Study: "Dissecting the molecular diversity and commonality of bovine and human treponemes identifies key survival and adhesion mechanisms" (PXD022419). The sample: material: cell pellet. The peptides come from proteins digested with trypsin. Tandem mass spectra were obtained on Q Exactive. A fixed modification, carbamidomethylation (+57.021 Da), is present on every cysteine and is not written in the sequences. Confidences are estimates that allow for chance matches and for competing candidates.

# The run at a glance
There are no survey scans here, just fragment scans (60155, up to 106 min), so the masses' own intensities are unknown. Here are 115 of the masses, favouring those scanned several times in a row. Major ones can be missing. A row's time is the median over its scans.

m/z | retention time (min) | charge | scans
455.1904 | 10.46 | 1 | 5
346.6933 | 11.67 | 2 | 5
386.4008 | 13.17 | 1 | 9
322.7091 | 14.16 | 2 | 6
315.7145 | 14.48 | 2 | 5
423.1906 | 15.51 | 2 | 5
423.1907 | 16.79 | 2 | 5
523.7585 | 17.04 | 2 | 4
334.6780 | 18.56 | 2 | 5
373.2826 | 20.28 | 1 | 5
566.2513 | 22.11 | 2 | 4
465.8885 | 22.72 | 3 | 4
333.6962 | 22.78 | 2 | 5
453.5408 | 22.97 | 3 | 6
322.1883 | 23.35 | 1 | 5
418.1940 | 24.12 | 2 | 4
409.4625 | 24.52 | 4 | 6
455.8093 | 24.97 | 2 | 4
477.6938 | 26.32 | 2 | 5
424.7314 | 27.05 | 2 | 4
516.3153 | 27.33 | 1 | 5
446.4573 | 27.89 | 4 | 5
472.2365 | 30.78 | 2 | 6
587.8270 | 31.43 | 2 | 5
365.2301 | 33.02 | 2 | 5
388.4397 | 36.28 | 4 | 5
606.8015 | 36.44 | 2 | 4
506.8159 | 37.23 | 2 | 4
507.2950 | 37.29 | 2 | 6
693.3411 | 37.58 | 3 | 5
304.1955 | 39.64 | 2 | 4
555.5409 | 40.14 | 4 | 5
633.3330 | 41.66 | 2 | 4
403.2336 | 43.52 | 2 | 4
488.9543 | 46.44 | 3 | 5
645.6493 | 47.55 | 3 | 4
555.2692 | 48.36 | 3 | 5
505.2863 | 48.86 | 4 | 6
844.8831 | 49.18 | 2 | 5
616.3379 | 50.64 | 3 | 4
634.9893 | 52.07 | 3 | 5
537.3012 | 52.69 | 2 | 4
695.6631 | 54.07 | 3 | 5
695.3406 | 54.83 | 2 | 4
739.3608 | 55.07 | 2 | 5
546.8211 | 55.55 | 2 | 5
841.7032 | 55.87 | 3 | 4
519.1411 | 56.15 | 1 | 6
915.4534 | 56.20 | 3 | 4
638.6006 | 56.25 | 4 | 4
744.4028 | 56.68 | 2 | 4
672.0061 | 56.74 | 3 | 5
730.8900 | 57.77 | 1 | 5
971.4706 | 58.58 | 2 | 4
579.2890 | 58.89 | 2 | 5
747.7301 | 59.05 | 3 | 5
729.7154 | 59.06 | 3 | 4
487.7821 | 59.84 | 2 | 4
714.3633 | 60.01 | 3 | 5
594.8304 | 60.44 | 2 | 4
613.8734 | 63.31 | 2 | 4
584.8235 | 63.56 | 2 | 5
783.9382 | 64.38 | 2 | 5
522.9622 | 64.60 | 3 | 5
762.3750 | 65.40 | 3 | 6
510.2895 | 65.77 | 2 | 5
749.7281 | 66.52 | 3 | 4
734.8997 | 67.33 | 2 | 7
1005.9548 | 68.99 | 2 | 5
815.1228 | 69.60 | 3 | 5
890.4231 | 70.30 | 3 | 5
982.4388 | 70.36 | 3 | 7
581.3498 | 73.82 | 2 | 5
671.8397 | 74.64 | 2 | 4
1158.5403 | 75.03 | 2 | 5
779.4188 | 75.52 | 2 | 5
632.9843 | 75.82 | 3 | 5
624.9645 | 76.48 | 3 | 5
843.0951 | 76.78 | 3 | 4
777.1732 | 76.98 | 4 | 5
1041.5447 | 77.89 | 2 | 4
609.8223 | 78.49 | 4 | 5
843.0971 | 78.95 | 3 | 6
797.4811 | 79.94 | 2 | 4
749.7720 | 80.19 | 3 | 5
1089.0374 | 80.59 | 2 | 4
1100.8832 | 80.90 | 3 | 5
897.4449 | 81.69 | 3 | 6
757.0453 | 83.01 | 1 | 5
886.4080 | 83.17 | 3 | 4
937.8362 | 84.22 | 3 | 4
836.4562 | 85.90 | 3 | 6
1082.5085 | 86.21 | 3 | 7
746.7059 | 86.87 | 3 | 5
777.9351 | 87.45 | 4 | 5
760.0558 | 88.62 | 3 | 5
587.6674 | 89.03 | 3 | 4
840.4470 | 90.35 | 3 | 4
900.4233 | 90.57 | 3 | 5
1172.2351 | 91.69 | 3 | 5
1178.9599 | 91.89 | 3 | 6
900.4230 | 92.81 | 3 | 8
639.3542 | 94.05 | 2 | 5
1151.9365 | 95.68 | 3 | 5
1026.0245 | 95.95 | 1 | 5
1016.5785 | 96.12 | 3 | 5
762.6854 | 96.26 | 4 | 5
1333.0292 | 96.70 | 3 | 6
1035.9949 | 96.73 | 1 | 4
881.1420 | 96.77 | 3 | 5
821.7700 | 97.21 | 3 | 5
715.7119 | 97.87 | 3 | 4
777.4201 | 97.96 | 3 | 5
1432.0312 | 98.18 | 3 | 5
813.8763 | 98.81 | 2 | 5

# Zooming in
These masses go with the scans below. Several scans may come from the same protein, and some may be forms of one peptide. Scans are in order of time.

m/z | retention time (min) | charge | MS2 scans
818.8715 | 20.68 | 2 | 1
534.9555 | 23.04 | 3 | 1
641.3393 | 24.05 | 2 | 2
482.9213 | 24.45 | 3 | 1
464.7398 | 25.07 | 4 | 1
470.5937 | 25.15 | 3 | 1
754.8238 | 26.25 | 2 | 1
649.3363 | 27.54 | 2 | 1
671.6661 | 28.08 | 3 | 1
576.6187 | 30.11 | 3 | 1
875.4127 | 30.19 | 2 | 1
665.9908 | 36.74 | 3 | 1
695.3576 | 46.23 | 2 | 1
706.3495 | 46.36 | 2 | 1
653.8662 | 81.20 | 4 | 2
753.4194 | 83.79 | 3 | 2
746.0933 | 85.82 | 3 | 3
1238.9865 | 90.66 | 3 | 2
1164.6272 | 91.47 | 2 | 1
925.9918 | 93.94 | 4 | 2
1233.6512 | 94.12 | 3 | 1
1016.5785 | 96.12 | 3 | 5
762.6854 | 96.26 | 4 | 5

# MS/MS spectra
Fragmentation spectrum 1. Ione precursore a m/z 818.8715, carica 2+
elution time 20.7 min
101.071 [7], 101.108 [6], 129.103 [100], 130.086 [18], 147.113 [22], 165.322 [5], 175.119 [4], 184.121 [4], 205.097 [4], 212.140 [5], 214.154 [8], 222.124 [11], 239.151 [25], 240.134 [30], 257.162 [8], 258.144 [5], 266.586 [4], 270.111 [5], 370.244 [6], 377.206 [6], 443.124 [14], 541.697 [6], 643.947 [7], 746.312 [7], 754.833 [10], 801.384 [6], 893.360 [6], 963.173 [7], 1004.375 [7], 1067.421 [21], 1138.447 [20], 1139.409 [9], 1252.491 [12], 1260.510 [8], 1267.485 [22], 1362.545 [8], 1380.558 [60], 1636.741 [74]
Peak assignments:
147.113 y1+ +K
377.206 y3+ +TE
893.360 y7+
1067.421 y9+ +SS
1138.447 y10+ +A
1267.485 y11+ +E
1380.558 y12+ +I
754.833 y13++ +Q
257.162 b2+ +KQ
370.244 b3+ +I
1260.510 b11+
129.103 y1-H2O+
130.086 y1-NH3+
258.144 y2-H2O+
1362.545 y12-H2O+
746.312 y13-NH3++
239.151 b2-H2O+
240.134 b2-NH3+
101.108 a1+
1636.741 precursor+
101.071 Q immonium
Assignment: KQIEASSSEYDTEK plus a sodium ion in place of a proton (+21.982 Da), site not determined
Estimated confidence: probable

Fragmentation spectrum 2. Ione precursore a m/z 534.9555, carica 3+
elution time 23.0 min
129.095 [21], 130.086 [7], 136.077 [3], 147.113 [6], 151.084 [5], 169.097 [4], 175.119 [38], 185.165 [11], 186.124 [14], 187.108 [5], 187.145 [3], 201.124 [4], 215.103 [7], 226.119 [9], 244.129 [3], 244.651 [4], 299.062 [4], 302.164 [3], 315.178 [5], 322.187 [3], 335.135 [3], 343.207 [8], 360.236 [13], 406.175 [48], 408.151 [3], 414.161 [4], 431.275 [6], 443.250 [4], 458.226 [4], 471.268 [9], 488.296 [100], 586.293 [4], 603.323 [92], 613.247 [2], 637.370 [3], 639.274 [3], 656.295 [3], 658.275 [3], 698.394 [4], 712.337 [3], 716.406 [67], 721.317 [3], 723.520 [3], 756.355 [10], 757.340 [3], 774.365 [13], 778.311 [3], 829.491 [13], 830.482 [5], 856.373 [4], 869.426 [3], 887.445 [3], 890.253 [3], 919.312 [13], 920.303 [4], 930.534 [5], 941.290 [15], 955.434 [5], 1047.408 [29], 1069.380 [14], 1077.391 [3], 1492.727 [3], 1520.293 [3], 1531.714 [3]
Peak assignments:
175.119 y1+ +R
360.236 y3+ +GK
431.275 y4+ +A
488.296 y5+ +G
244.651 y5++
603.323 y6+ +D
302.164 y6++
716.406 y7+ +I
829.491 y8+ +I
930.534 y9+ +T
215.103 b2+ +VD
458.226 b4+ +KD
774.365 b7+ +NTT
887.445 b8+ +I
343.207 y3-NH3+
471.268 y5-NH3+
586.293 y6-NH3+
698.394 y7-H2O+
656.295 b6-NH3+
756.355 b7-H2O+
757.340 b7-NH3+
187.108 a2+
186.124 int. GK
244.129 int. DK
443.250 int. TIID
Assignment: VDKDNTTIIDGAGKR
Estimated confidence: secure

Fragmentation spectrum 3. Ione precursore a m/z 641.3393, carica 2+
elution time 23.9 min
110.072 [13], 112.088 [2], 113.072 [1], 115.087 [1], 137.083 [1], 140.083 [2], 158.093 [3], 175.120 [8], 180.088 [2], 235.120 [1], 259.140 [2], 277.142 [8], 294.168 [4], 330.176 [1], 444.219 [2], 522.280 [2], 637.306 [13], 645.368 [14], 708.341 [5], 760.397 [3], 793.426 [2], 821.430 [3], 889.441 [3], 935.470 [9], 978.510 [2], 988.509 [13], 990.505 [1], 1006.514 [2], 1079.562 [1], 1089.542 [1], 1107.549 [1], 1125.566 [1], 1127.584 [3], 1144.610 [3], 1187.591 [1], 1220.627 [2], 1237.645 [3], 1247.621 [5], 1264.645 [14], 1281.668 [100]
Peak assignments:
175.120 y1+ +R
645.368 y6+
760.397 y7+ +D
889.441 y8+ +E
988.509 y9+ +V
1144.610 y10+ +R
294.168 b2+ +HR
522.280 b4+ +VE
637.306 b5+ +D
708.341 b6+ +A
821.430 b7+ +L
935.470 b8+ +N
1006.514 b9+ +A
1107.549 b10+ +T
158.093 y1-NH3+
259.140 y2-NH3+
330.176 y3-NH3+
444.219 y4-NH3+
1127.584 y10-NH3+
277.142 b2-NH3+
1089.542 b10-H2O+
978.510 a9+
1079.562 a10+
1281.668 precursor+
110.072 H immonium
112.088 R-NH3 immonium
Assignment: HRVEDALNATR
Estimated confidence: secure

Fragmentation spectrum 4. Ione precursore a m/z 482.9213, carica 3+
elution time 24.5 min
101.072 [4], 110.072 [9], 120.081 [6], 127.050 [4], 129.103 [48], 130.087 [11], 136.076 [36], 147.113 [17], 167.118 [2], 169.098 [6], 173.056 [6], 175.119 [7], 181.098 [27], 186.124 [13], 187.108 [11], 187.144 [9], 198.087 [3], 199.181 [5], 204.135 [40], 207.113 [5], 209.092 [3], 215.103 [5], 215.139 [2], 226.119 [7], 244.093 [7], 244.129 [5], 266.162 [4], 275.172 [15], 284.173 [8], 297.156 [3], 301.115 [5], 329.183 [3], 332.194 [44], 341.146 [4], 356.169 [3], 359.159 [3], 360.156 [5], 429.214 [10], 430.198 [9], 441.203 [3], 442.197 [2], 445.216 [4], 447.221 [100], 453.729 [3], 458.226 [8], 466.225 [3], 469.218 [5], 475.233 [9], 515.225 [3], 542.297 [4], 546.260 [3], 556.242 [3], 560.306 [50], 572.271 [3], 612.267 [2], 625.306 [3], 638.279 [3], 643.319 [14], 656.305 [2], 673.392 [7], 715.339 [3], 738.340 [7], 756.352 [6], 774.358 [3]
Compared with scan 2, the neutral mass is about 156.10 Da lighter. The peaks in common include scan 2's b2+, b4+ and b7+. Moved by the same mass: scan 2's y3+ to 204.135 (y2+ here), y4+ to 275.172 (y3+ here), y5+ to 332.194 (y4+ here), y6+ to 447.221 (y5+ here), y7+ to 560.306 (y6+ here).
Peak assignments:
147.113 y1+ +K
204.135 y2+ +G
275.172 y3+ +A
332.194 y4+ +G
447.221 y5+ +D
560.306 y6+ +I
673.392 y7+ +I
215.103 b2+ +VD
458.226 b4+ +KD
572.271 b5+ +N
774.358 b7+ +TT
129.103 y1-H2O+
130.087 y1-NH3+
186.124 y2-H2O+
429.214 y5-H2O+
430.198 y5-NH3+
542.297 y6-H2O+
441.203 b4-NH3+
756.352 b7-H2O+
187.108 a2+
173.056 int. DG
187.144 int. TI-CO
215.139 int. TI
244.093 int. DGA
244.129 int. DK
301.115 int. DGAG
359.159 int. DKD
Assignment: VDKDNTTIIDGAGK
Estimated confidence: secure

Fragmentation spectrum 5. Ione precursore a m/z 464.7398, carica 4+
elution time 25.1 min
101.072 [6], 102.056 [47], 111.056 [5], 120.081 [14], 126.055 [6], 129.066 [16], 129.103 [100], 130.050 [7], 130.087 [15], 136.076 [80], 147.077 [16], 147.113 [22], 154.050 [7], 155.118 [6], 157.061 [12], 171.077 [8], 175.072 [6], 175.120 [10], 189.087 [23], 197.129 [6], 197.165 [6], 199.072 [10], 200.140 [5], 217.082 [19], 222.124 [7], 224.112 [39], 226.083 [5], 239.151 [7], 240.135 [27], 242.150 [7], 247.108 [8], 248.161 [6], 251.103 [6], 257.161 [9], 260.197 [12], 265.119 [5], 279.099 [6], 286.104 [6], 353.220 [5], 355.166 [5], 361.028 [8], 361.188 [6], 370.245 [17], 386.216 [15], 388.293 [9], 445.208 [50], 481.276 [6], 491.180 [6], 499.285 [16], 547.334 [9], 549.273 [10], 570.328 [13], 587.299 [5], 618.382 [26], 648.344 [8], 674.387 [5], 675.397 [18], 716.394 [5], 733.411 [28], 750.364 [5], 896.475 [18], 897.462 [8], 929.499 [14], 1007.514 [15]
Relative to scan 1, the neutral mass is about 219.20 Da heavier. Recurring here: that scan's b2+, b3+ and y1+.
Peak assignments:
147.113 y1+ +K
260.197 y2+ +L
388.293 y3+ +K
618.382 y5+ +TE
733.411 y6+ +D
896.475 y7+ +Y
257.161 b2+ +KQ
370.245 b3+ +I
499.285 b4+ +E
570.328 b5+ +A
129.103 y1-H2O+
130.087 y1-NH3+
1007.514 y8-H2O+
239.151 b2-H2O+
240.135 b2-NH3+
353.220 b3-NH3+
481.276 b4-H2O+
101.072 Q immonium
102.056 E immonium
136.076 Y immonium
Assignment: KQIEASSSEYDTEKLK
Estimated confidence: secure

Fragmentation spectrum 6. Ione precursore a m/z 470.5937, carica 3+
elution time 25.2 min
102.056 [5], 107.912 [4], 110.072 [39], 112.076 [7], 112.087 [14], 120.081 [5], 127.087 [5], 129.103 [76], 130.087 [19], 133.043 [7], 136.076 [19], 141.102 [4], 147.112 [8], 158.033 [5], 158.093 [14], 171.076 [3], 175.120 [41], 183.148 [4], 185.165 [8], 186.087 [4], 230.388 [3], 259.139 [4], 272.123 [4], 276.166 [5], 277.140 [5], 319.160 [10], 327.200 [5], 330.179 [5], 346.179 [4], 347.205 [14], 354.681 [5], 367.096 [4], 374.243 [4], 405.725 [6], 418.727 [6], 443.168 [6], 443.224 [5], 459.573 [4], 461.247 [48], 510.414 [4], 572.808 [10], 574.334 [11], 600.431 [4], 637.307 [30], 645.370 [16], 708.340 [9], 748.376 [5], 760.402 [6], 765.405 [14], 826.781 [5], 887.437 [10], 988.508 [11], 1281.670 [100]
Compared with scan 3, the neutral mass is about 128.10 Da heavier. Shared peaks include that scan's y1+, y6+, y7+ and y9+. Shifted by that mass: scan 3's b5+ to 765.405 (b6+ here).
Peak assignments:
175.120 y1+ +R
276.166 y2+ +T
347.205 y3+ +A
461.247 y4+ +N
574.334 y5+ +L
645.370 y6+ +A
760.402 y7+ +D
988.508 y9+ +VE
572.808 y10++ +R
1281.670 y11+ +H
765.405 b6+
418.727 b7++ +A
158.093 y1-NH3+
259.139 y2-NH3+
330.179 y3-NH3+
748.376 b6-NH3+
186.087 int. NA
102.056 E immonium
110.072 H immonium
112.087 R-NH3 immonium
Assignment: KHRVEDALNATR
Estimated confidence: secure

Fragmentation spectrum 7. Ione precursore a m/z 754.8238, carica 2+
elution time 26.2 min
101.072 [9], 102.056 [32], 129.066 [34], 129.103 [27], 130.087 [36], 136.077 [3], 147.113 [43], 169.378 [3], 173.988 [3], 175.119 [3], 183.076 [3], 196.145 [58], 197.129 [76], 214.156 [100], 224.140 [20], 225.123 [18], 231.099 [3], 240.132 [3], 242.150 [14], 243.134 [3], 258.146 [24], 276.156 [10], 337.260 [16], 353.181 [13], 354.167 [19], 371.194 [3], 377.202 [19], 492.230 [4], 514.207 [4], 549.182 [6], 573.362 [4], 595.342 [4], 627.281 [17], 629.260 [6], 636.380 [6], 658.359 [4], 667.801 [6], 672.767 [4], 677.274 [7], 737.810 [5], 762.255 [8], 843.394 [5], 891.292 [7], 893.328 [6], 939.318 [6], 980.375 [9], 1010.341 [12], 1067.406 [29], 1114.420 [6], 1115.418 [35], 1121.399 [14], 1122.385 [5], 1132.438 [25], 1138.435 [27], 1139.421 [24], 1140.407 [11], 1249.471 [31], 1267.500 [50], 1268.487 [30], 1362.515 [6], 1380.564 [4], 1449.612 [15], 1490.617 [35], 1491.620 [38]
Compared with scan 1, the neutral mass is about 128.10 Da lighter. Shared peaks include that scan's y1+, y3+, y9+, y10+, y11+ and y12+. Shifted by that mass: that scan's b3+ to 242.150 (b2+ here), b11+ to 1132.438 (b10+ here).
Peak assignments:
147.113 y1+ +K
276.156 y2+ +E
377.202 y3+ +T
514.207 y4+ +D[+21.9819]
677.274 y5+ +Y
980.375 y8+ +SSE
1067.406 y9+ +S
1138.435 y10+ +A
1267.500 y11+ +E
1380.564 y12+ +I
242.150 b2+ +QI
371.194 b3+ +E
1132.438 b10+
1362.515 b12+ +TE
129.103 y1-H2O+
130.087 y1-NH3+
258.146 y2-H2O+
1249.471 y11-H2O+
224.140 b2-H2O+
225.123 b2-NH3+
353.181 b3-H2O+
354.167 b3-NH3+
1114.420 b10-H2O+
1115.418 b10-NH3+
101.072 a1+
214.156 a2+
231.099 int. TE
243.134 int. IE
102.056 E immonium
136.077 Y immonium
Assignment: QIEASSSEYDTEK with a sodium ion in place of a proton (+21.982 Da) (unlocalised)
Estimated confidence: probable

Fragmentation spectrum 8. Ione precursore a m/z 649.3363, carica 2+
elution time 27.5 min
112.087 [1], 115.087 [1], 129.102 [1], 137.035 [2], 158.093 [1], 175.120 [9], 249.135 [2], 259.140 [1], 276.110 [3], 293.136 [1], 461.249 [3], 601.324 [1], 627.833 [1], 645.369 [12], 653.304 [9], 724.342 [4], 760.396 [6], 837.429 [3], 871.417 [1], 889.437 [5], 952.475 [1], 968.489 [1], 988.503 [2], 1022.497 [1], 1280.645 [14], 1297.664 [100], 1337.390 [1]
Relative to scan 3, the neutral mass is about 15.99 Da heavier. Shared peaks include that scan's y1+, y6+, y7+, y8+ and y9+. Moved by the same mass: scan 3's b5+ to 653.304, b6+ to 724.342, b7+ to 837.429, b9+ to 1022.497.
Peak assignments:
175.120 y1+ +R
461.249 y4+ +NAT
645.369 y6+ +AL
760.396 y7+ +D
889.437 y8+ +E
988.503 y9+ +V
653.304 b5+
724.342 b6+ +A
837.429 b7+ +L
1022.497 b9+ +NA
158.093 y1-NH3+
259.140 y2-NH3+
871.417 y8-H2O+
293.136 b2-NH3+
1297.664 precursor+
112.087 R-NH3 immonium
Assignment: H[+15.9949]RVEDALNATR
Estimated confidence: favoured

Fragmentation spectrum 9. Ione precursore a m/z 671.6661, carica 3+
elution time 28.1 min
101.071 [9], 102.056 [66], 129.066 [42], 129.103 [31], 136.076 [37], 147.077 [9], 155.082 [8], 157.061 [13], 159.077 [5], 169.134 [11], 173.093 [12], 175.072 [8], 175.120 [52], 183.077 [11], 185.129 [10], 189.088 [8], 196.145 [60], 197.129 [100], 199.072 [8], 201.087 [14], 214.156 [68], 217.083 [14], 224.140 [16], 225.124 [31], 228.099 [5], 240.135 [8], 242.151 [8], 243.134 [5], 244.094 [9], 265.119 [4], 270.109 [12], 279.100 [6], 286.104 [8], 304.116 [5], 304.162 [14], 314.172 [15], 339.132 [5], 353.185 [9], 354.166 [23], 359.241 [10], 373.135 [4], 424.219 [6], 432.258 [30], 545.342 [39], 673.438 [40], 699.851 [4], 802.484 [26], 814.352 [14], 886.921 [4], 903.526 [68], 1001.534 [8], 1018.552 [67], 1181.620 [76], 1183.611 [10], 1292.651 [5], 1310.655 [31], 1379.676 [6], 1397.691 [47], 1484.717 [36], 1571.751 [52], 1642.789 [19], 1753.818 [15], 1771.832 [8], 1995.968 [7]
Compared with scan 7, the neutral mass is about 504.34 Da heavier. Recurring here: that scan's b2+. Shifted by that mass: scan 7's y4+ to 1018.552 (y8+ here), y5+ to 1181.620 (y9+ here), y8+ to 1484.717 (y12+ here), y9+ to 1571.751 (y13+ here), y10+ to 1642.789 (y14+ here).
Peak assignments:
175.120 y1+ +R
304.162 y2+ +E
432.258 y3+ +K
545.342 y4+ +L
673.438 y5+ +K
802.484 y6+ +E
903.526 y7+ +T
1018.552 y8+ +D
1181.620 y9+ +Y
1310.655 y10+ +E
1397.691 y11+ +S
1484.717 y12+ +S
1571.751 y13+ +S
1642.789 y14+ +A
1771.832 y15+ +E
242.151 b2+ +QI
1001.534 y8-NH3+
1292.651 y10-H2O+
1379.676 y11-H2O+
1753.818 y15-H2O+
224.140 b2-H2O+
225.124 b2-NH3+
353.185 b3-H2O+
354.166 b3-NH3+
424.219 b4-H2O+
814.352 b8-H2O+
101.071 a1+
214.156 a2+
147.077 int. SS-CO
157.061 int. SS-H2O
159.077 int. AS
173.093 int. EA-CO
175.072 int. SS
183.077 int. EA-H2O
189.088 int. SE-CO
199.072 int. SE-H2O
201.087 int. EA
217.083 int. SE
243.134 int. IE
279.100 int. YD
286.104 int. SSE-H2O
304.116 int. SSE
314.172 int. IEA
102.056 E immonium
136.076 Y immonium
Assignment: QIEASSSEYDTEKLKER
Estimated confidence: secure

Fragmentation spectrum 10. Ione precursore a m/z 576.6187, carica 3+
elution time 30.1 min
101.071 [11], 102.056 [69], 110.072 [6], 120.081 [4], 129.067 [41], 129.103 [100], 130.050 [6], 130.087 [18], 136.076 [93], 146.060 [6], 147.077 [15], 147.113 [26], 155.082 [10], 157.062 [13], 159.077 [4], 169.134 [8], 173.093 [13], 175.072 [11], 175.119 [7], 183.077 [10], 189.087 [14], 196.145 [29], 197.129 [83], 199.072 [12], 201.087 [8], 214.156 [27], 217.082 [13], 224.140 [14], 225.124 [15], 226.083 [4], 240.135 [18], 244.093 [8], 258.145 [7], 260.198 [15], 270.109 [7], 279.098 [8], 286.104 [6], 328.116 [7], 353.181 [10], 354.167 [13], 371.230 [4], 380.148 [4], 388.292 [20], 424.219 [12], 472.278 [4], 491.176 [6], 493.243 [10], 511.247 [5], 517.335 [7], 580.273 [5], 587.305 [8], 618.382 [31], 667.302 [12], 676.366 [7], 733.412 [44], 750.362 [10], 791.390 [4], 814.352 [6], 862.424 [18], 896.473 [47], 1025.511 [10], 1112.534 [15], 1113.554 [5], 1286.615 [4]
Relative to scan 5, the neutral mass is about 128.10 Da lighter. The peaks in common include that scan's y1+, y2+, y3+, y5+, y6+ and y7+.
Peak assignments:
147.113 y1+ +K
260.198 y2+ +L
388.292 y3+ +K
517.335 y4+ +E
618.382 y5+ +T
733.412 y6+ +D
896.473 y7+ +Y
1025.511 y8+ +E
1286.615 y11+ +SSS
129.103 y1-H2O+
130.087 y1-NH3+
791.390 y14-H2O++
224.140 b2-H2O+
225.124 b2-NH3+
353.181 b3-H2O+
354.167 b3-NH3+
424.219 b4-H2O+
511.247 b5-H2O+
814.352 b8-H2O+
101.071 a1+
214.156 a2+
147.077 int. SS-CO
157.062 int. SS-H2O
159.077 int. AS
173.093 int. EA-CO
175.072 int. SS
183.077 int. EA-H2O
189.087 int. SE-CO
199.072 int. SE-H2O
201.087 int. EA
217.082 int. SE
240.135 int. EK-H2O
258.145 int. EK
279.098 int. YD
371.230 int. EKL
380.148 int. SEY
472.278 int. TEKL
102.056 E immonium
136.076 Y immonium
Assignment: QIEASSSEYDTEKLK
Estimated confidence: secure

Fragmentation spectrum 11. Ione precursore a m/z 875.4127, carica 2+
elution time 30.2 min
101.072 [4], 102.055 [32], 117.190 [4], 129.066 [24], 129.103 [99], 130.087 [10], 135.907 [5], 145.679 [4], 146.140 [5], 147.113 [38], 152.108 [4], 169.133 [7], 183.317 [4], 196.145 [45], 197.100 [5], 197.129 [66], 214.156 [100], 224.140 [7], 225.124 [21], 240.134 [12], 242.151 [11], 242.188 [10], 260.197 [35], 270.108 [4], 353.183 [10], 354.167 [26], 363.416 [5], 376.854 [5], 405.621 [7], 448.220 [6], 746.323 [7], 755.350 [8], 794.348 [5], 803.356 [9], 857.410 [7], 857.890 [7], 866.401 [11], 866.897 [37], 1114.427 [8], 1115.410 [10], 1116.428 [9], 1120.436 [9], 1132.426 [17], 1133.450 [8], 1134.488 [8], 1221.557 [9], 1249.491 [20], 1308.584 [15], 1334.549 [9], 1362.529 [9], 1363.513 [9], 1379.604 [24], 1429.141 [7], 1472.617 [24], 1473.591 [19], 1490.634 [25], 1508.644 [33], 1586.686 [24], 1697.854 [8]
Against scan 10, this peptide measures about 21.98 Da heavier. Shared peaks include scan 10's y1+ and y2+. Shifted by that mass: that scan's y11+ to 1308.584.
Peak assignments:
147.113 y1+ +K
260.197 y2+ +L
1221.557 y10+
1308.584 y11+ +S
1379.604 y12+ +A
1508.644 y13+ +E
242.151 b2+ +QI
1132.426 b10+
1362.529 b12+ +TE
1490.634 b13+ +K
129.103 y1-H2O+
130.087 y1-NH3+
242.188 y2-H2O+
746.323 y13-NH3++
224.140 b2-H2O+
225.124 b2-NH3+
353.183 b3-H2O+
354.167 b3-NH3+
1114.427 b10-H2O+
1115.410 b10-NH3+
1472.617 b13-H2O+
1473.591 b13-NH3+
1586.686 b14-NH3+
101.072 a1+
214.156 a2+
866.401 precursor-H2O++
866.897 precursor-NH3++
102.055 E immonium
Assignment: QIEASSSEYDTEKLK with a sodium ion in place of a proton (+21.982 Da) (unlocalised)
Estimated confidence: probable

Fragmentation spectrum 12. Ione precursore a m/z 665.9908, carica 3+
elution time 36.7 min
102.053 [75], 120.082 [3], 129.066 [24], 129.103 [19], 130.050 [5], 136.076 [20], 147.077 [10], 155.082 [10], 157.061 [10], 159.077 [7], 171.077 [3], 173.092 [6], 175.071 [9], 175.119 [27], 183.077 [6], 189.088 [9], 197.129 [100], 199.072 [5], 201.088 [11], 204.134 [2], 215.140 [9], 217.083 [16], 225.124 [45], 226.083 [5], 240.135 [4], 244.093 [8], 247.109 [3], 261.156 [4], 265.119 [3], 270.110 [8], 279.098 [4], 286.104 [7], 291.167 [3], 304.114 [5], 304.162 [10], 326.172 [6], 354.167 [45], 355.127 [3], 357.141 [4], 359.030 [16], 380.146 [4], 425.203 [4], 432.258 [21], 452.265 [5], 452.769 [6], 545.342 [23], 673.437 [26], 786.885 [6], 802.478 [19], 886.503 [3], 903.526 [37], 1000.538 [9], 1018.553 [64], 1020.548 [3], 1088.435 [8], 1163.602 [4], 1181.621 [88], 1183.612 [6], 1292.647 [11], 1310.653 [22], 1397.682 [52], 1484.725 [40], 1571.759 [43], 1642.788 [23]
Compared with scan 9, the neutral mass is about 17.03 Da lighter. Shared peaks include scan 9's y7+, y8+, y9+, y10+, y11+, y12+, y13+ and y14+. Moved by the same mass: that scan's b2+ to 225.124.
Peak assignments:
175.119 y1+ +R
304.162 y2+ +E
432.258 y3+ +K
545.342 y4+ +L
673.437 y5+ +K
802.478 y6+ +E
903.526 y7+ +T
452.265 y7++
1018.553 y8+ +D
1181.621 y9+ +Y
1310.653 y10+ +E
1397.682 y11+ +S
1484.725 y12+ +S
1571.759 y13+ +S
1642.788 y14+ +A
225.124 b2+ +[-17.0265]-QI
354.167 b3+ +E
425.203 b4+ +A
886.503 y7-NH3+
1000.538 y8-H2O+
1163.602 y9-H2O+
1292.647 y10-H2O+
197.129 a2+
326.172 a3+
147.077 int. SS-CO
157.061 int. SS-H2O
159.077 int. AS
173.092 int. EA-CO
175.071 int. SS
183.077 int. EA-H2O
189.088 int. SE-CO
199.072 int. SE-H2O
201.088 int. EA
217.083 int. SE
279.098 int. YD
286.104 int. SSE-H2O
304.114 int. SSE
380.146 int. SEY
136.076 Y immonium
Assignment: [-17.0265]-QIEASSSEYDTEKLKER
Estimated confidence: secure

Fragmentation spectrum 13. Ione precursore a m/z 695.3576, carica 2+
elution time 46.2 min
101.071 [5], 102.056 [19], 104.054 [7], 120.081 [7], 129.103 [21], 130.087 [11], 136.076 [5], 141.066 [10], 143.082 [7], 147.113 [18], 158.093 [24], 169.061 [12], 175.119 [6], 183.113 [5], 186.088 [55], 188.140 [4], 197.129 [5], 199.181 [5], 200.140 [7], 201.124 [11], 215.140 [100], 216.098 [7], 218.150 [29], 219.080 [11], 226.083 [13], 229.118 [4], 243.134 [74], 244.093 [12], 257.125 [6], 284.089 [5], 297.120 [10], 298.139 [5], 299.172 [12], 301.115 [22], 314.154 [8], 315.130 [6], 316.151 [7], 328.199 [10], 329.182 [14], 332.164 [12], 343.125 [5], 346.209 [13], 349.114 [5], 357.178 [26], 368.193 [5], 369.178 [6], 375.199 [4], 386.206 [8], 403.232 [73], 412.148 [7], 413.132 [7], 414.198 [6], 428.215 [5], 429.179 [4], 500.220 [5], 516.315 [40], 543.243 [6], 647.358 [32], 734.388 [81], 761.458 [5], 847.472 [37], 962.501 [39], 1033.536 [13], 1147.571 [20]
Peak assignments:
147.113 y1+ +K
218.150 y2+ +A
346.209 y3+ +Q
403.232 y4+ +G
516.315 y5+ +L
647.358 y6+ +M
734.388 y7+ +S
847.472 y8+ +I
962.501 y9+ +D
1033.536 y10+ +A
1147.571 y11+ +N
243.134 b2+ +LE
357.178 b3+ +N
428.215 b4+ +A
543.243 b5+ +D
129.103 y1-H2O+
130.087 y1-NH3+
200.140 y2-H2O+
201.124 y2-NH3+
328.199 y3-H2O+
386.206 y4-NH3+
215.140 a2+
329.182 a3+
158.093 int. NA-CO
186.088 int. NA
216.098 int. EN-CO
219.080 int. SM
226.083 int. EN-H2O
229.118 int. DI
244.093 int. EN
257.125 int. GQA
297.120 int. ENA-H2O
298.139 int. DIS-H2O
299.172 int. LGQ
301.115 int. NAD
314.154 int. ISM-H2O
315.130 int. ENA
316.151 int. DIS
332.164 int. ISM
414.198 int. NADI
101.071 Q immonium
102.056 E immonium
104.054 M immonium
Assignment: LENADISMLGQAK
Estimated confidence: secure

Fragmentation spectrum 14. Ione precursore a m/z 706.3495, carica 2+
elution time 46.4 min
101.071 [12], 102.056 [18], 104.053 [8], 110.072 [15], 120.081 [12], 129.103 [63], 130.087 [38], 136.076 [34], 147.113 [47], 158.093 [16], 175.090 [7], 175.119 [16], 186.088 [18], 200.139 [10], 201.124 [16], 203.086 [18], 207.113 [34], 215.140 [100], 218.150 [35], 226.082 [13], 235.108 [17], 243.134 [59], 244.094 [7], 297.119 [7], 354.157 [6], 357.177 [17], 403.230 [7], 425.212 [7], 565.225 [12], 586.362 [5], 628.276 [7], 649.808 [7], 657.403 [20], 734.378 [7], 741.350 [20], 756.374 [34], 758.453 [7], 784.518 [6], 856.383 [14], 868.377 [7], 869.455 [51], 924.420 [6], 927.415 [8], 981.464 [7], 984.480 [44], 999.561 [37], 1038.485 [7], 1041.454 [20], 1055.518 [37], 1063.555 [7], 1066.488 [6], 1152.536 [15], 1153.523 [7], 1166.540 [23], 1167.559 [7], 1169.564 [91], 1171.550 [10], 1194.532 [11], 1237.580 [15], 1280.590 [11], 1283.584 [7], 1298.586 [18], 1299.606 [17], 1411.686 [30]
Compared with scan 13, this peptide measures about 21.98 Da heavier. The peaks in common include scan 13's b2+, b3+, y1+, y2+ and y4+. Shifted by that mass: scan 13's b5+ to 565.225, y9+ to 984.480, y10+ to 1055.518, y11+ to 1169.564.
Peak assignments:
147.113 y1+ +K
218.150 y2+ +A
403.230 y4+ +GQ
984.480 y9+
1055.518 y10+ +A
1169.564 y11+ +N
649.808 y12++ +E
243.134 b2+ +LE
357.177 b3+ +N
565.225 b5+ +AD[+21.9819]
1066.488 b10+
129.103 y1-H2O+
130.087 y1-NH3+
200.139 y2-H2O+
201.124 y2-NH3+
1038.485 y10-NH3+
1152.536 y11-NH3+
1280.590 y12-H2O+
215.140 a2+
1411.686 precursor+
158.093 int. NA-CO
186.088 int. NA
226.082 int. EN-H2O
244.094 int. EN
101.071 Q immonium
102.056 E immonium
104.053 M immonium
Assignment: LENADISMLGQAK + a sodium ion in place of a proton (+21.982 Da) (site open)
Estimated confidence: probable

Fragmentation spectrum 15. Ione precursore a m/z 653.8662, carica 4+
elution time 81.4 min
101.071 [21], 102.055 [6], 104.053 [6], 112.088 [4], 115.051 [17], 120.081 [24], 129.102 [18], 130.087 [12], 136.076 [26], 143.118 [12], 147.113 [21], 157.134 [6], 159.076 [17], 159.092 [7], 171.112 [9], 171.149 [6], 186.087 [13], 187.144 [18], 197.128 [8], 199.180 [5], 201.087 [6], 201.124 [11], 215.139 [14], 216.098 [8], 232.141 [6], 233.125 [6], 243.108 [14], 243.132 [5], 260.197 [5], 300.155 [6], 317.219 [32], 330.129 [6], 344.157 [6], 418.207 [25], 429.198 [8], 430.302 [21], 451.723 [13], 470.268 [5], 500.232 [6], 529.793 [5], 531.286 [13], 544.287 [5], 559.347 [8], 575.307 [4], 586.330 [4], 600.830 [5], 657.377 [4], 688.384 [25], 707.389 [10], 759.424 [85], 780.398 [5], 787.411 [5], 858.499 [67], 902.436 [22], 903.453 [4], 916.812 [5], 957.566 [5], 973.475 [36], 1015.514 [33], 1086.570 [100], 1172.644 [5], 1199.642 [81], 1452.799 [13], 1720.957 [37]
Peak assignments:
147.113 y1+ +K
260.197 y2+ +I
317.219 y3+ +G
430.302 y4+ +L
559.347 y5+ +E
688.384 y6+ +E
759.424 y7+ +A
858.499 y8+ +V
957.566 y9+ +V
787.411 b6+
902.436 b7+ +D
451.723 b7++
1015.514 b8+ +I
1086.570 b9+ +A
1199.642 b10+ +I
707.389 b12++ +LT
129.102 y1-H2O+
130.087 y1-NH3+
1452.799 b13-H2O+
115.051 int. GG
143.118 int. VA-CO
159.076 int. TG
171.112 int. VA
186.087 int. GQ
187.144 int. LT-CO
197.128 int. LT-H2O
201.087 int. AE
215.139 int. LT
216.098 int. TGG
243.108 int. GGQ
243.132 int. LE
300.155 int. DIA
330.129 int. AEE
344.157 int. TGGQ
429.198 int. EDIA
101.071 Q immonium
102.055 E immonium
104.053 M immonium
112.088 R-NH3 immonium
Assignment: RKEMLEDIAILTGGQVVAEELGIK
Estimated confidence: secure

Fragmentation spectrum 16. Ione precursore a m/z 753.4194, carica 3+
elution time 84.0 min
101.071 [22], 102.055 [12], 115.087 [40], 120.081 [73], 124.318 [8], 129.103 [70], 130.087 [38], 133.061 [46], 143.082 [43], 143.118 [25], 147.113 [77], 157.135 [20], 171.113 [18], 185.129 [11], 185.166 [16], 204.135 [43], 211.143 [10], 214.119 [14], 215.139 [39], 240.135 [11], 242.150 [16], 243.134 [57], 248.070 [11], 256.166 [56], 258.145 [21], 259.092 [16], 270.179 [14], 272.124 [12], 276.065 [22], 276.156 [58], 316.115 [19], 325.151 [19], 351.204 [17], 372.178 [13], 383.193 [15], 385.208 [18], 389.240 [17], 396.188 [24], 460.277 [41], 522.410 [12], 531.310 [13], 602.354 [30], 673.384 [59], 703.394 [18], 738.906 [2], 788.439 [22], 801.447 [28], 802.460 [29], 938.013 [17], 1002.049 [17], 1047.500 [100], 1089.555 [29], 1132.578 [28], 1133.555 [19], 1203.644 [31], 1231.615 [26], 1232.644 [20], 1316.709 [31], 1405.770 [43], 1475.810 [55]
Peak assignments:
147.113 y1+ +K
276.156 y2+ +E
389.240 y3+ +L
460.277 y4+ +A
531.310 y5+ +A
602.354 y6+ +A
673.384 y7+ +A
801.447 y8+ +Q
1002.049 y21++
143.082 b2+ +AA
256.166 b3+ +I
385.208 b4+ +E
1047.500 b12+
1231.615 b14+ +LA
129.103 y1-H2O+
130.087 y1-NH3+
258.145 y2-H2O+
115.087 a2+
1203.644 a14+
214.119 int. AAA
242.150 int. GLA
101.071 Q immonium
102.055 E immonium
Assignment: AAIEEGIVAGGGLALIQAAAALEK with a sodium ion in place of a proton (+21.982 Da) (unlocalised)
Estimated confidence: probable

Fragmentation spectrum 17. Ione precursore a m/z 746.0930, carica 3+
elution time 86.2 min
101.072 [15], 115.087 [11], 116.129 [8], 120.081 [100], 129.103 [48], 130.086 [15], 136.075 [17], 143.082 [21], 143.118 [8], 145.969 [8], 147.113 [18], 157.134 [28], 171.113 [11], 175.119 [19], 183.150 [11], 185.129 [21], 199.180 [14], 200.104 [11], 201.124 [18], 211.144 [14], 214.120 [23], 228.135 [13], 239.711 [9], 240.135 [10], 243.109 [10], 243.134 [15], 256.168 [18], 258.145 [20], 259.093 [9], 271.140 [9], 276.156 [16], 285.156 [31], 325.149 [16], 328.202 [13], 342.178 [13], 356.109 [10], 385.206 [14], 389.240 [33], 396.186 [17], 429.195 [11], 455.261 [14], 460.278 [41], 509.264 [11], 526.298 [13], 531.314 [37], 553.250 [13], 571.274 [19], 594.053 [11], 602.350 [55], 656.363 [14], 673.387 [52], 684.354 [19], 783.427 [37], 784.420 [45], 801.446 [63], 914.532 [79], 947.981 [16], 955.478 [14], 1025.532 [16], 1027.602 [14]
Relative to scan 16, the neutral mass is about 21.98 Da lighter. Shared peaks include scan 16's y1+, y2+, y3+, y4+, y5+, y6+, y7+ and y8+. Moved by the same mass: scan 16's b12+ to 1025.532.
Peak assignments:
147.113 y1+ +K
276.156 y2+ +E
389.240 y3+ +L
460.278 y4+ +A
531.314 y5+ +A
602.350 y6+ +A
673.387 y7+ +A
801.446 y8+ +Q
914.532 y9+ +I
143.082 b2+ +AA
256.168 b3+ +I
385.206 b4+ +E
571.274 b6+ +EG
684.354 b7+ +I
783.427 b8+ +V
1025.532 b12+
129.103 y1-H2O+
130.086 y1-NH3+
258.145 y2-H2O+
656.363 y7-NH3+
784.420 y8-NH3+
115.087 a2+
143.118 int. GI-CO
157.134 int. AI-CO
171.113 int. GI
185.129 int. AI
200.104 int. QA
214.120 int. AAA
228.135 int. VAG
243.109 int. AGGG
243.134 int. IE
259.093 int. EE
271.140 int. QAA
285.156 int. VAGG
342.178 int. QAAA
429.195 int. IEEG
101.072 Q immonium
Assignment: AAIEEGIVAGGGLALIQAAAALEK
Estimated confidence: secure

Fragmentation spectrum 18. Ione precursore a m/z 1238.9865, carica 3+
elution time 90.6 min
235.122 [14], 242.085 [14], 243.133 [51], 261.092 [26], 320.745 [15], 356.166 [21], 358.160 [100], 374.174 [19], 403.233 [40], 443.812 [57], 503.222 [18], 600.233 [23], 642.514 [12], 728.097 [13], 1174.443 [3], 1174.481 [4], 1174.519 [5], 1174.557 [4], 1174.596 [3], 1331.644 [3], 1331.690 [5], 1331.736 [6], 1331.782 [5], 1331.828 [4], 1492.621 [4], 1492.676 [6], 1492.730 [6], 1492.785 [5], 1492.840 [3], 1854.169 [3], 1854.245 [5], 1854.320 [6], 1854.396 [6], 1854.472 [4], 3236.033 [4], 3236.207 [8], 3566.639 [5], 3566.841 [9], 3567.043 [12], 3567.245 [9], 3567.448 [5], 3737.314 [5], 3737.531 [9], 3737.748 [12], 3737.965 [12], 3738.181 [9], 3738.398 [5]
Peak assignments:
403.233 y4+
1492.785 y29++
261.092 b2+ +EM
374.174 b3+ +L
503.222 b4+ +E
356.166 b3-H2O+
600.233 b5-H2O+
358.160 int. LED
Assignment: EMLEDIAILTGGQVVAEELGIKLENADISM[+15.9949]LGQAK
Estimated confidence: uncertain

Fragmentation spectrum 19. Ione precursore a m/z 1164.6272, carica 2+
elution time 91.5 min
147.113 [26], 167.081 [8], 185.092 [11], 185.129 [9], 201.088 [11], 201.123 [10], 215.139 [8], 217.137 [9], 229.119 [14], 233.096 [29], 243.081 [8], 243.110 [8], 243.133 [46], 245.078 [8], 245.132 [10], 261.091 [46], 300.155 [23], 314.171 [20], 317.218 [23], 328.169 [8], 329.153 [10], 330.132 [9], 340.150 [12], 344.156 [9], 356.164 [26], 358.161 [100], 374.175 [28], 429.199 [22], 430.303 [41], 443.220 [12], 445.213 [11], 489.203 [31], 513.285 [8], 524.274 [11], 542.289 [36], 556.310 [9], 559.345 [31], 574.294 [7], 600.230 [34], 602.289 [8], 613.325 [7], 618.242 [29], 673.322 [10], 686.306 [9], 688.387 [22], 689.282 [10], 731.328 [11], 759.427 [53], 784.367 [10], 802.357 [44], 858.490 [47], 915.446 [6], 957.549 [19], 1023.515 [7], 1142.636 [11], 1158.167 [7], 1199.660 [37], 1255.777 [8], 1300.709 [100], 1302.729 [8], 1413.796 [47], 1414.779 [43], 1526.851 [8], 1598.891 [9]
Compared with scan 15, this peptide measures about 284.20 Da lighter. Recurring here: scan 15's y1+, y3+, y4+, y5+, y6+, y7+, y8+ and y9+. Shifted by that mass: that scan's b7+ to 618.242 (b5+ here), b8+ to 731.328 (b6+ here), b9+ to 802.357 (b7+ here), b10+ to 915.446 (b8+ here).
Peak assignments:
147.113 y1+ +K
317.218 y3+ +GI
430.303 y4+ +L
559.345 y5+ +E
688.387 y6+ +E
759.427 y7+ +A
858.490 y8+ +V
957.549 y9+ +V
1142.636 y11+ +GQ
1199.660 y12+ +G
1300.709 y13+ +T
1413.796 y14+ +L
261.091 b2+ +EM
374.175 b3+ +L
618.242 b5+ +ED
731.328 b6+ +I
802.357 b7+ +A
915.446 b8+ +I
243.081 b2-H2O+
356.164 b3-H2O+
600.230 b5-H2O+
233.096 a2+
185.129 int. IA
201.088 int. AE
201.123 int. DI-CO
215.139 int. LT
217.137 int. ML-CO
229.119 int. DI
243.110 int. GGQ
243.133 int. LE
245.078 int. ED
245.132 int. ML
300.155 int. DIA
330.132 int. AEE
340.150 int. LED-H2O
344.156 int. TGGQ
358.161 int. LED
429.199 int. EDIA
489.203 int. MLED
Assignment: EMLEDIAILTGGQVVAEELGIK
Estimated confidence: secure

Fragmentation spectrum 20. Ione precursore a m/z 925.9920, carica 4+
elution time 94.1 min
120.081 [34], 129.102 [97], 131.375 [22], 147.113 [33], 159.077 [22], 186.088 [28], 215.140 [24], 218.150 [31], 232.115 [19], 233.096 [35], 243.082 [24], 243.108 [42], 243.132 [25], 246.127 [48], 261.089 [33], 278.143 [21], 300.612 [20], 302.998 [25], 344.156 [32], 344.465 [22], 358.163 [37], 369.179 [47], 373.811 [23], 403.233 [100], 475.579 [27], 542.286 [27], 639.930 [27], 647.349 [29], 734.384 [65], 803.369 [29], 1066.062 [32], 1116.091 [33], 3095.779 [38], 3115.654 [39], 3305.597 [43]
Peak assignments:
147.113 y1+ +K
218.150 y2+ +A
403.233 y4+ +GQ
647.349 y6+ +ML
734.384 y7+ +S
261.089 b2+ +EM
129.102 y1-H2O+
243.082 b2-H2O+
233.096 a2+
243.108 int. GGQ
344.156 int. TGGQ
358.163 int. LED
Assignment: EMLEDIAILTGGQVVAEELGIKLENADISMLGQAK picked at isotope +2
Estimated confidence: uncertain

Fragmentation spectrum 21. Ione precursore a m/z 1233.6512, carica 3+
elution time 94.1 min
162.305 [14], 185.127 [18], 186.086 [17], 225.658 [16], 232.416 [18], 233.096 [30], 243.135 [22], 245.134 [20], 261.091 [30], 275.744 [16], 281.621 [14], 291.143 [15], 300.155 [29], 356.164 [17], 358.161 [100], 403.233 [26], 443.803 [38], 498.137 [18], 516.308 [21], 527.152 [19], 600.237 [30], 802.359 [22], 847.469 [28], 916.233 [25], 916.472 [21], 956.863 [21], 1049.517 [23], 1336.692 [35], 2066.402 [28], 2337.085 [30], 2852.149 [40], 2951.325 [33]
Against scan 13, this peptide measures about 2309.23 Da heavier. Shared peaks include that scan's y4+, y5+ and y8+.
Peak assignments:
403.233 y4+
516.308 y5+ +L
847.469 y8+ +ISM
261.091 b2+ +EM
802.359 b7+
356.164 b3-H2O+
600.237 b5-H2O+
233.096 a2+
300.155 int. DIA
358.161 int. LED
Assignment: EMLEDIAILTGGQVVAEELGIKLENADISMLGQAK
Estimated confidence: uncertain

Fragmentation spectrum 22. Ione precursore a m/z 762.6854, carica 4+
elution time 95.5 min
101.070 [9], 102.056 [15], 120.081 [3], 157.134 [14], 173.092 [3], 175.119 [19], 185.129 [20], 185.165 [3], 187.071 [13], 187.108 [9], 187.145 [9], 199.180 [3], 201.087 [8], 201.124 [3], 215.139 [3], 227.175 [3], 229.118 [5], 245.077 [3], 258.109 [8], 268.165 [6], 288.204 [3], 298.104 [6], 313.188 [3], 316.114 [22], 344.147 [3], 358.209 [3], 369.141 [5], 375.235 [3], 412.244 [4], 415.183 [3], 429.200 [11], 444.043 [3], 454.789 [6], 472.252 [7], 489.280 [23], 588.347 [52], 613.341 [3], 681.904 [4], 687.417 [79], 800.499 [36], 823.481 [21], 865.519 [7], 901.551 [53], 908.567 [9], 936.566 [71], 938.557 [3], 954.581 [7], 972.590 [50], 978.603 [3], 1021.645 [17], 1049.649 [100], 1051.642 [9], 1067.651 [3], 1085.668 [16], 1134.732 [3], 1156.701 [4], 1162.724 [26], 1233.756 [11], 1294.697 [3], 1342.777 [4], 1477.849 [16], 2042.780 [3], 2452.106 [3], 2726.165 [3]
Peak assignments:
175.119 y1+ +R
288.204 y2+ +L
375.235 y3+ +S
489.280 y4+ +N
588.347 y5+ +V
687.417 y6+ +V
800.499 y7+ +L
901.551 y8+ +T
972.590 y9+ +A
1085.668 y10+ +L
1156.701 y11+ +A
1342.777 y13+ +GE
185.129 b2+ +IA
313.188 b3+ +Q
613.341 b6+ +SGR
823.481 b8+ +PL
412.244 b8++
936.566 b9+ +L
1049.649 b10+ +I
1162.724 b11+ +I
1233.756 b12+ +A
681.904 b13++ +E
1477.849 b14+ +D
358.209 y3-NH3+
472.252 y4-NH3+
954.581 y9-H2O+
1067.651 y10-H2O+
157.134 a2+
908.567 a9+
1134.732 a11+
173.092 int. AT
187.071 int. EG
187.145 int. TL-CO
199.180 int. LL-CO
201.087 int. AE
201.124 int. SL
215.139 int. TL
227.175 int. LL
229.118 int. VE
245.077 int. ED
258.109 int. GEA
298.104 int. AED-H2O
316.114 int. AED
344.147 int. EDV
415.183 int. AEDV
429.200 int. IAED
101.070 Q immonium
102.056 E immonium
Assignment: IAQSGRPLLIIAEDVEGEALATLVVNSLR
Estimated confidence: secure

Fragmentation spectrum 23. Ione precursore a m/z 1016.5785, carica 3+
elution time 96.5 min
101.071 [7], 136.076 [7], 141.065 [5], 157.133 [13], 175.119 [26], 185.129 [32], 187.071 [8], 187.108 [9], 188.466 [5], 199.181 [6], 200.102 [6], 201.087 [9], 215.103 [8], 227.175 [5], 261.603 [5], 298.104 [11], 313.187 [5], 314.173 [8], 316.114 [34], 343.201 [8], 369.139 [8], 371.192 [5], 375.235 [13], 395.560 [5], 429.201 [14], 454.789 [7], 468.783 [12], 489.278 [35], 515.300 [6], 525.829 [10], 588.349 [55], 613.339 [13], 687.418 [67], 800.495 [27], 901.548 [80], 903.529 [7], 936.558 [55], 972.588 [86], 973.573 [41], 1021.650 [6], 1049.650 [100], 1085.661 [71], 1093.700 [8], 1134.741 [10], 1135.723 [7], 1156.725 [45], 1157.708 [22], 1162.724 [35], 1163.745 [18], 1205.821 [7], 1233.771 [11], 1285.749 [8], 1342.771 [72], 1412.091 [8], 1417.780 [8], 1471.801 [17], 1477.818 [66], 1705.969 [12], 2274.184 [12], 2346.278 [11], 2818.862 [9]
Same neutral mass as scan 22, at another charge. The peaks in common include scan 22's y5+, y6+, y7+, y8+, y9+, y10+, y11+ and y13+.
Peak assignments:
175.119 y1+ +R
375.235 y3+ +SL
489.278 y4+ +N
588.349 y5+ +V
687.418 y6+ +V
800.495 y7+ +L
901.548 y8+ +T
972.588 y9+ +A
1085.661 y10+ +L
1156.725 y11+ +A
1285.749 y12+ +E
1342.771 y13+ +G
1471.801 y14+ +E
185.129 b2+ +IA
313.187 b3+ +Q
613.339 b6+ +SGR
936.558 b9+ +PLL
468.783 b9++
1049.650 b10+ +I
1162.724 b11+ +I
1233.771 b12+ +A
1477.818 b14+ +ED
1705.969 b16+ +VE
157.133 a2+
1021.650 a10+
1134.741 a11+
187.071 int. EG
187.108 int. DV-CO
199.181 int. LL-CO
200.102 int. AQ
201.087 int. AE
215.103 int. DV
227.175 int. LL
298.104 int. AED-H2O
314.173 int. IAE
316.114 int. AED
371.192 int. GEAL
429.201 int. IAED
101.071 Q immonium
Assignment: IAQSGRPLLIIAEDVEGEALATLVVNSLR
Estimated confidence: secure

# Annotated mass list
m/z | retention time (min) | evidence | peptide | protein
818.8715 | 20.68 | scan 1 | KQIEASSSEYDTEK with a sodium ion in place of a proton (+21.982 Da) (unlocalised) | groL
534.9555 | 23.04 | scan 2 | VDKDNTTIIDGAGKR | groL
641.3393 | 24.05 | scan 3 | HRVEDALNATR | groL
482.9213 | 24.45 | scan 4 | VDKDNTTIIDGAGK | groL
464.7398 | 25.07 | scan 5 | KQIEASSSEYDTEKLK | groL
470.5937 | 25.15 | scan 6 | KHRVEDALNATR | groL
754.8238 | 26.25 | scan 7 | QIEASSSEYDTEK + a sodium ion in place of a proton (+21.982 Da) (site open) | groL
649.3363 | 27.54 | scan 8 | H[+15.9949]RVEDALNATR (uncertain) | groL, if the peptide is right
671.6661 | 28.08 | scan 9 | QIEASSSEYDTEKLKER | groL
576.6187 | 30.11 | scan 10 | QIEASSSEYDTEKLK | groL
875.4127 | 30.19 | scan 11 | QIEASSSEYDTEKLK and a sodium ion in place of a proton (+21.982 Da), position not fixed by the fragments | groL
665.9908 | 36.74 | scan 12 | [-17.0265]-QIEASSSEYDTEKLKER | groL
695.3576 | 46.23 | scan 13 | LENADISMLGQAK | groL
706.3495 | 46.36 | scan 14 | LENADISMLGQAK with a sodium ion in place of a proton (+21.982 Da); the site is not settled | groL
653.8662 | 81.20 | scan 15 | RKEMLEDIAILTGGQVVAEELGIK | groL
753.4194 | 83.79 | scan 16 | AAIEEGIVAGGGLALIQAAAALEK and a sodium ion in place of a proton (+21.982 Da), position not fixed by the fragments | groL
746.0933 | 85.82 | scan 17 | AAIEEGIVAGGGLALIQAAAALEK | groL
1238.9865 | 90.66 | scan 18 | EMLEDIAILTGGQVVAEELGIKLENADISM[+15.9949]LGQAK (uncertain) | groL, if the peptide is right
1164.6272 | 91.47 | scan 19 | EMLEDIAILTGGQVVAEELGIK | groL
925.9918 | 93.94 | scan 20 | EMLEDIAILTGGQVVAEELGIKLENADISMLGQAK picked at isotope +2 (uncertain) | groL, if the peptide is right
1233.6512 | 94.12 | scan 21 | EMLEDIAILTGGQVVAEELGIKLENADISMLGQAK (uncertain) | groL, if the peptide is right
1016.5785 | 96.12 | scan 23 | IAQSGRPLLIIAEDVEGEALATLVVNSLR | groL
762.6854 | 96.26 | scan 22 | IAQSGRPLLIIAEDVEGEALATLVVNSLR | groL

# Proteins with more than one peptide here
- Scans 1, 2, 3, 4, 5, 6, 7, 9, 10, 11, 12, 13, 14, 15, 16, 17, 19, 22 and 23: 14 peptides of Chaperonin GroEL (groL, A0A0B7GQ81, Treponema phagedenis). These scans cover residues 239-267, 284-320, 324-338, 350-367 and 392-427 of its 544 residues. Scans 8, 18, 20 and 21 may belong here too.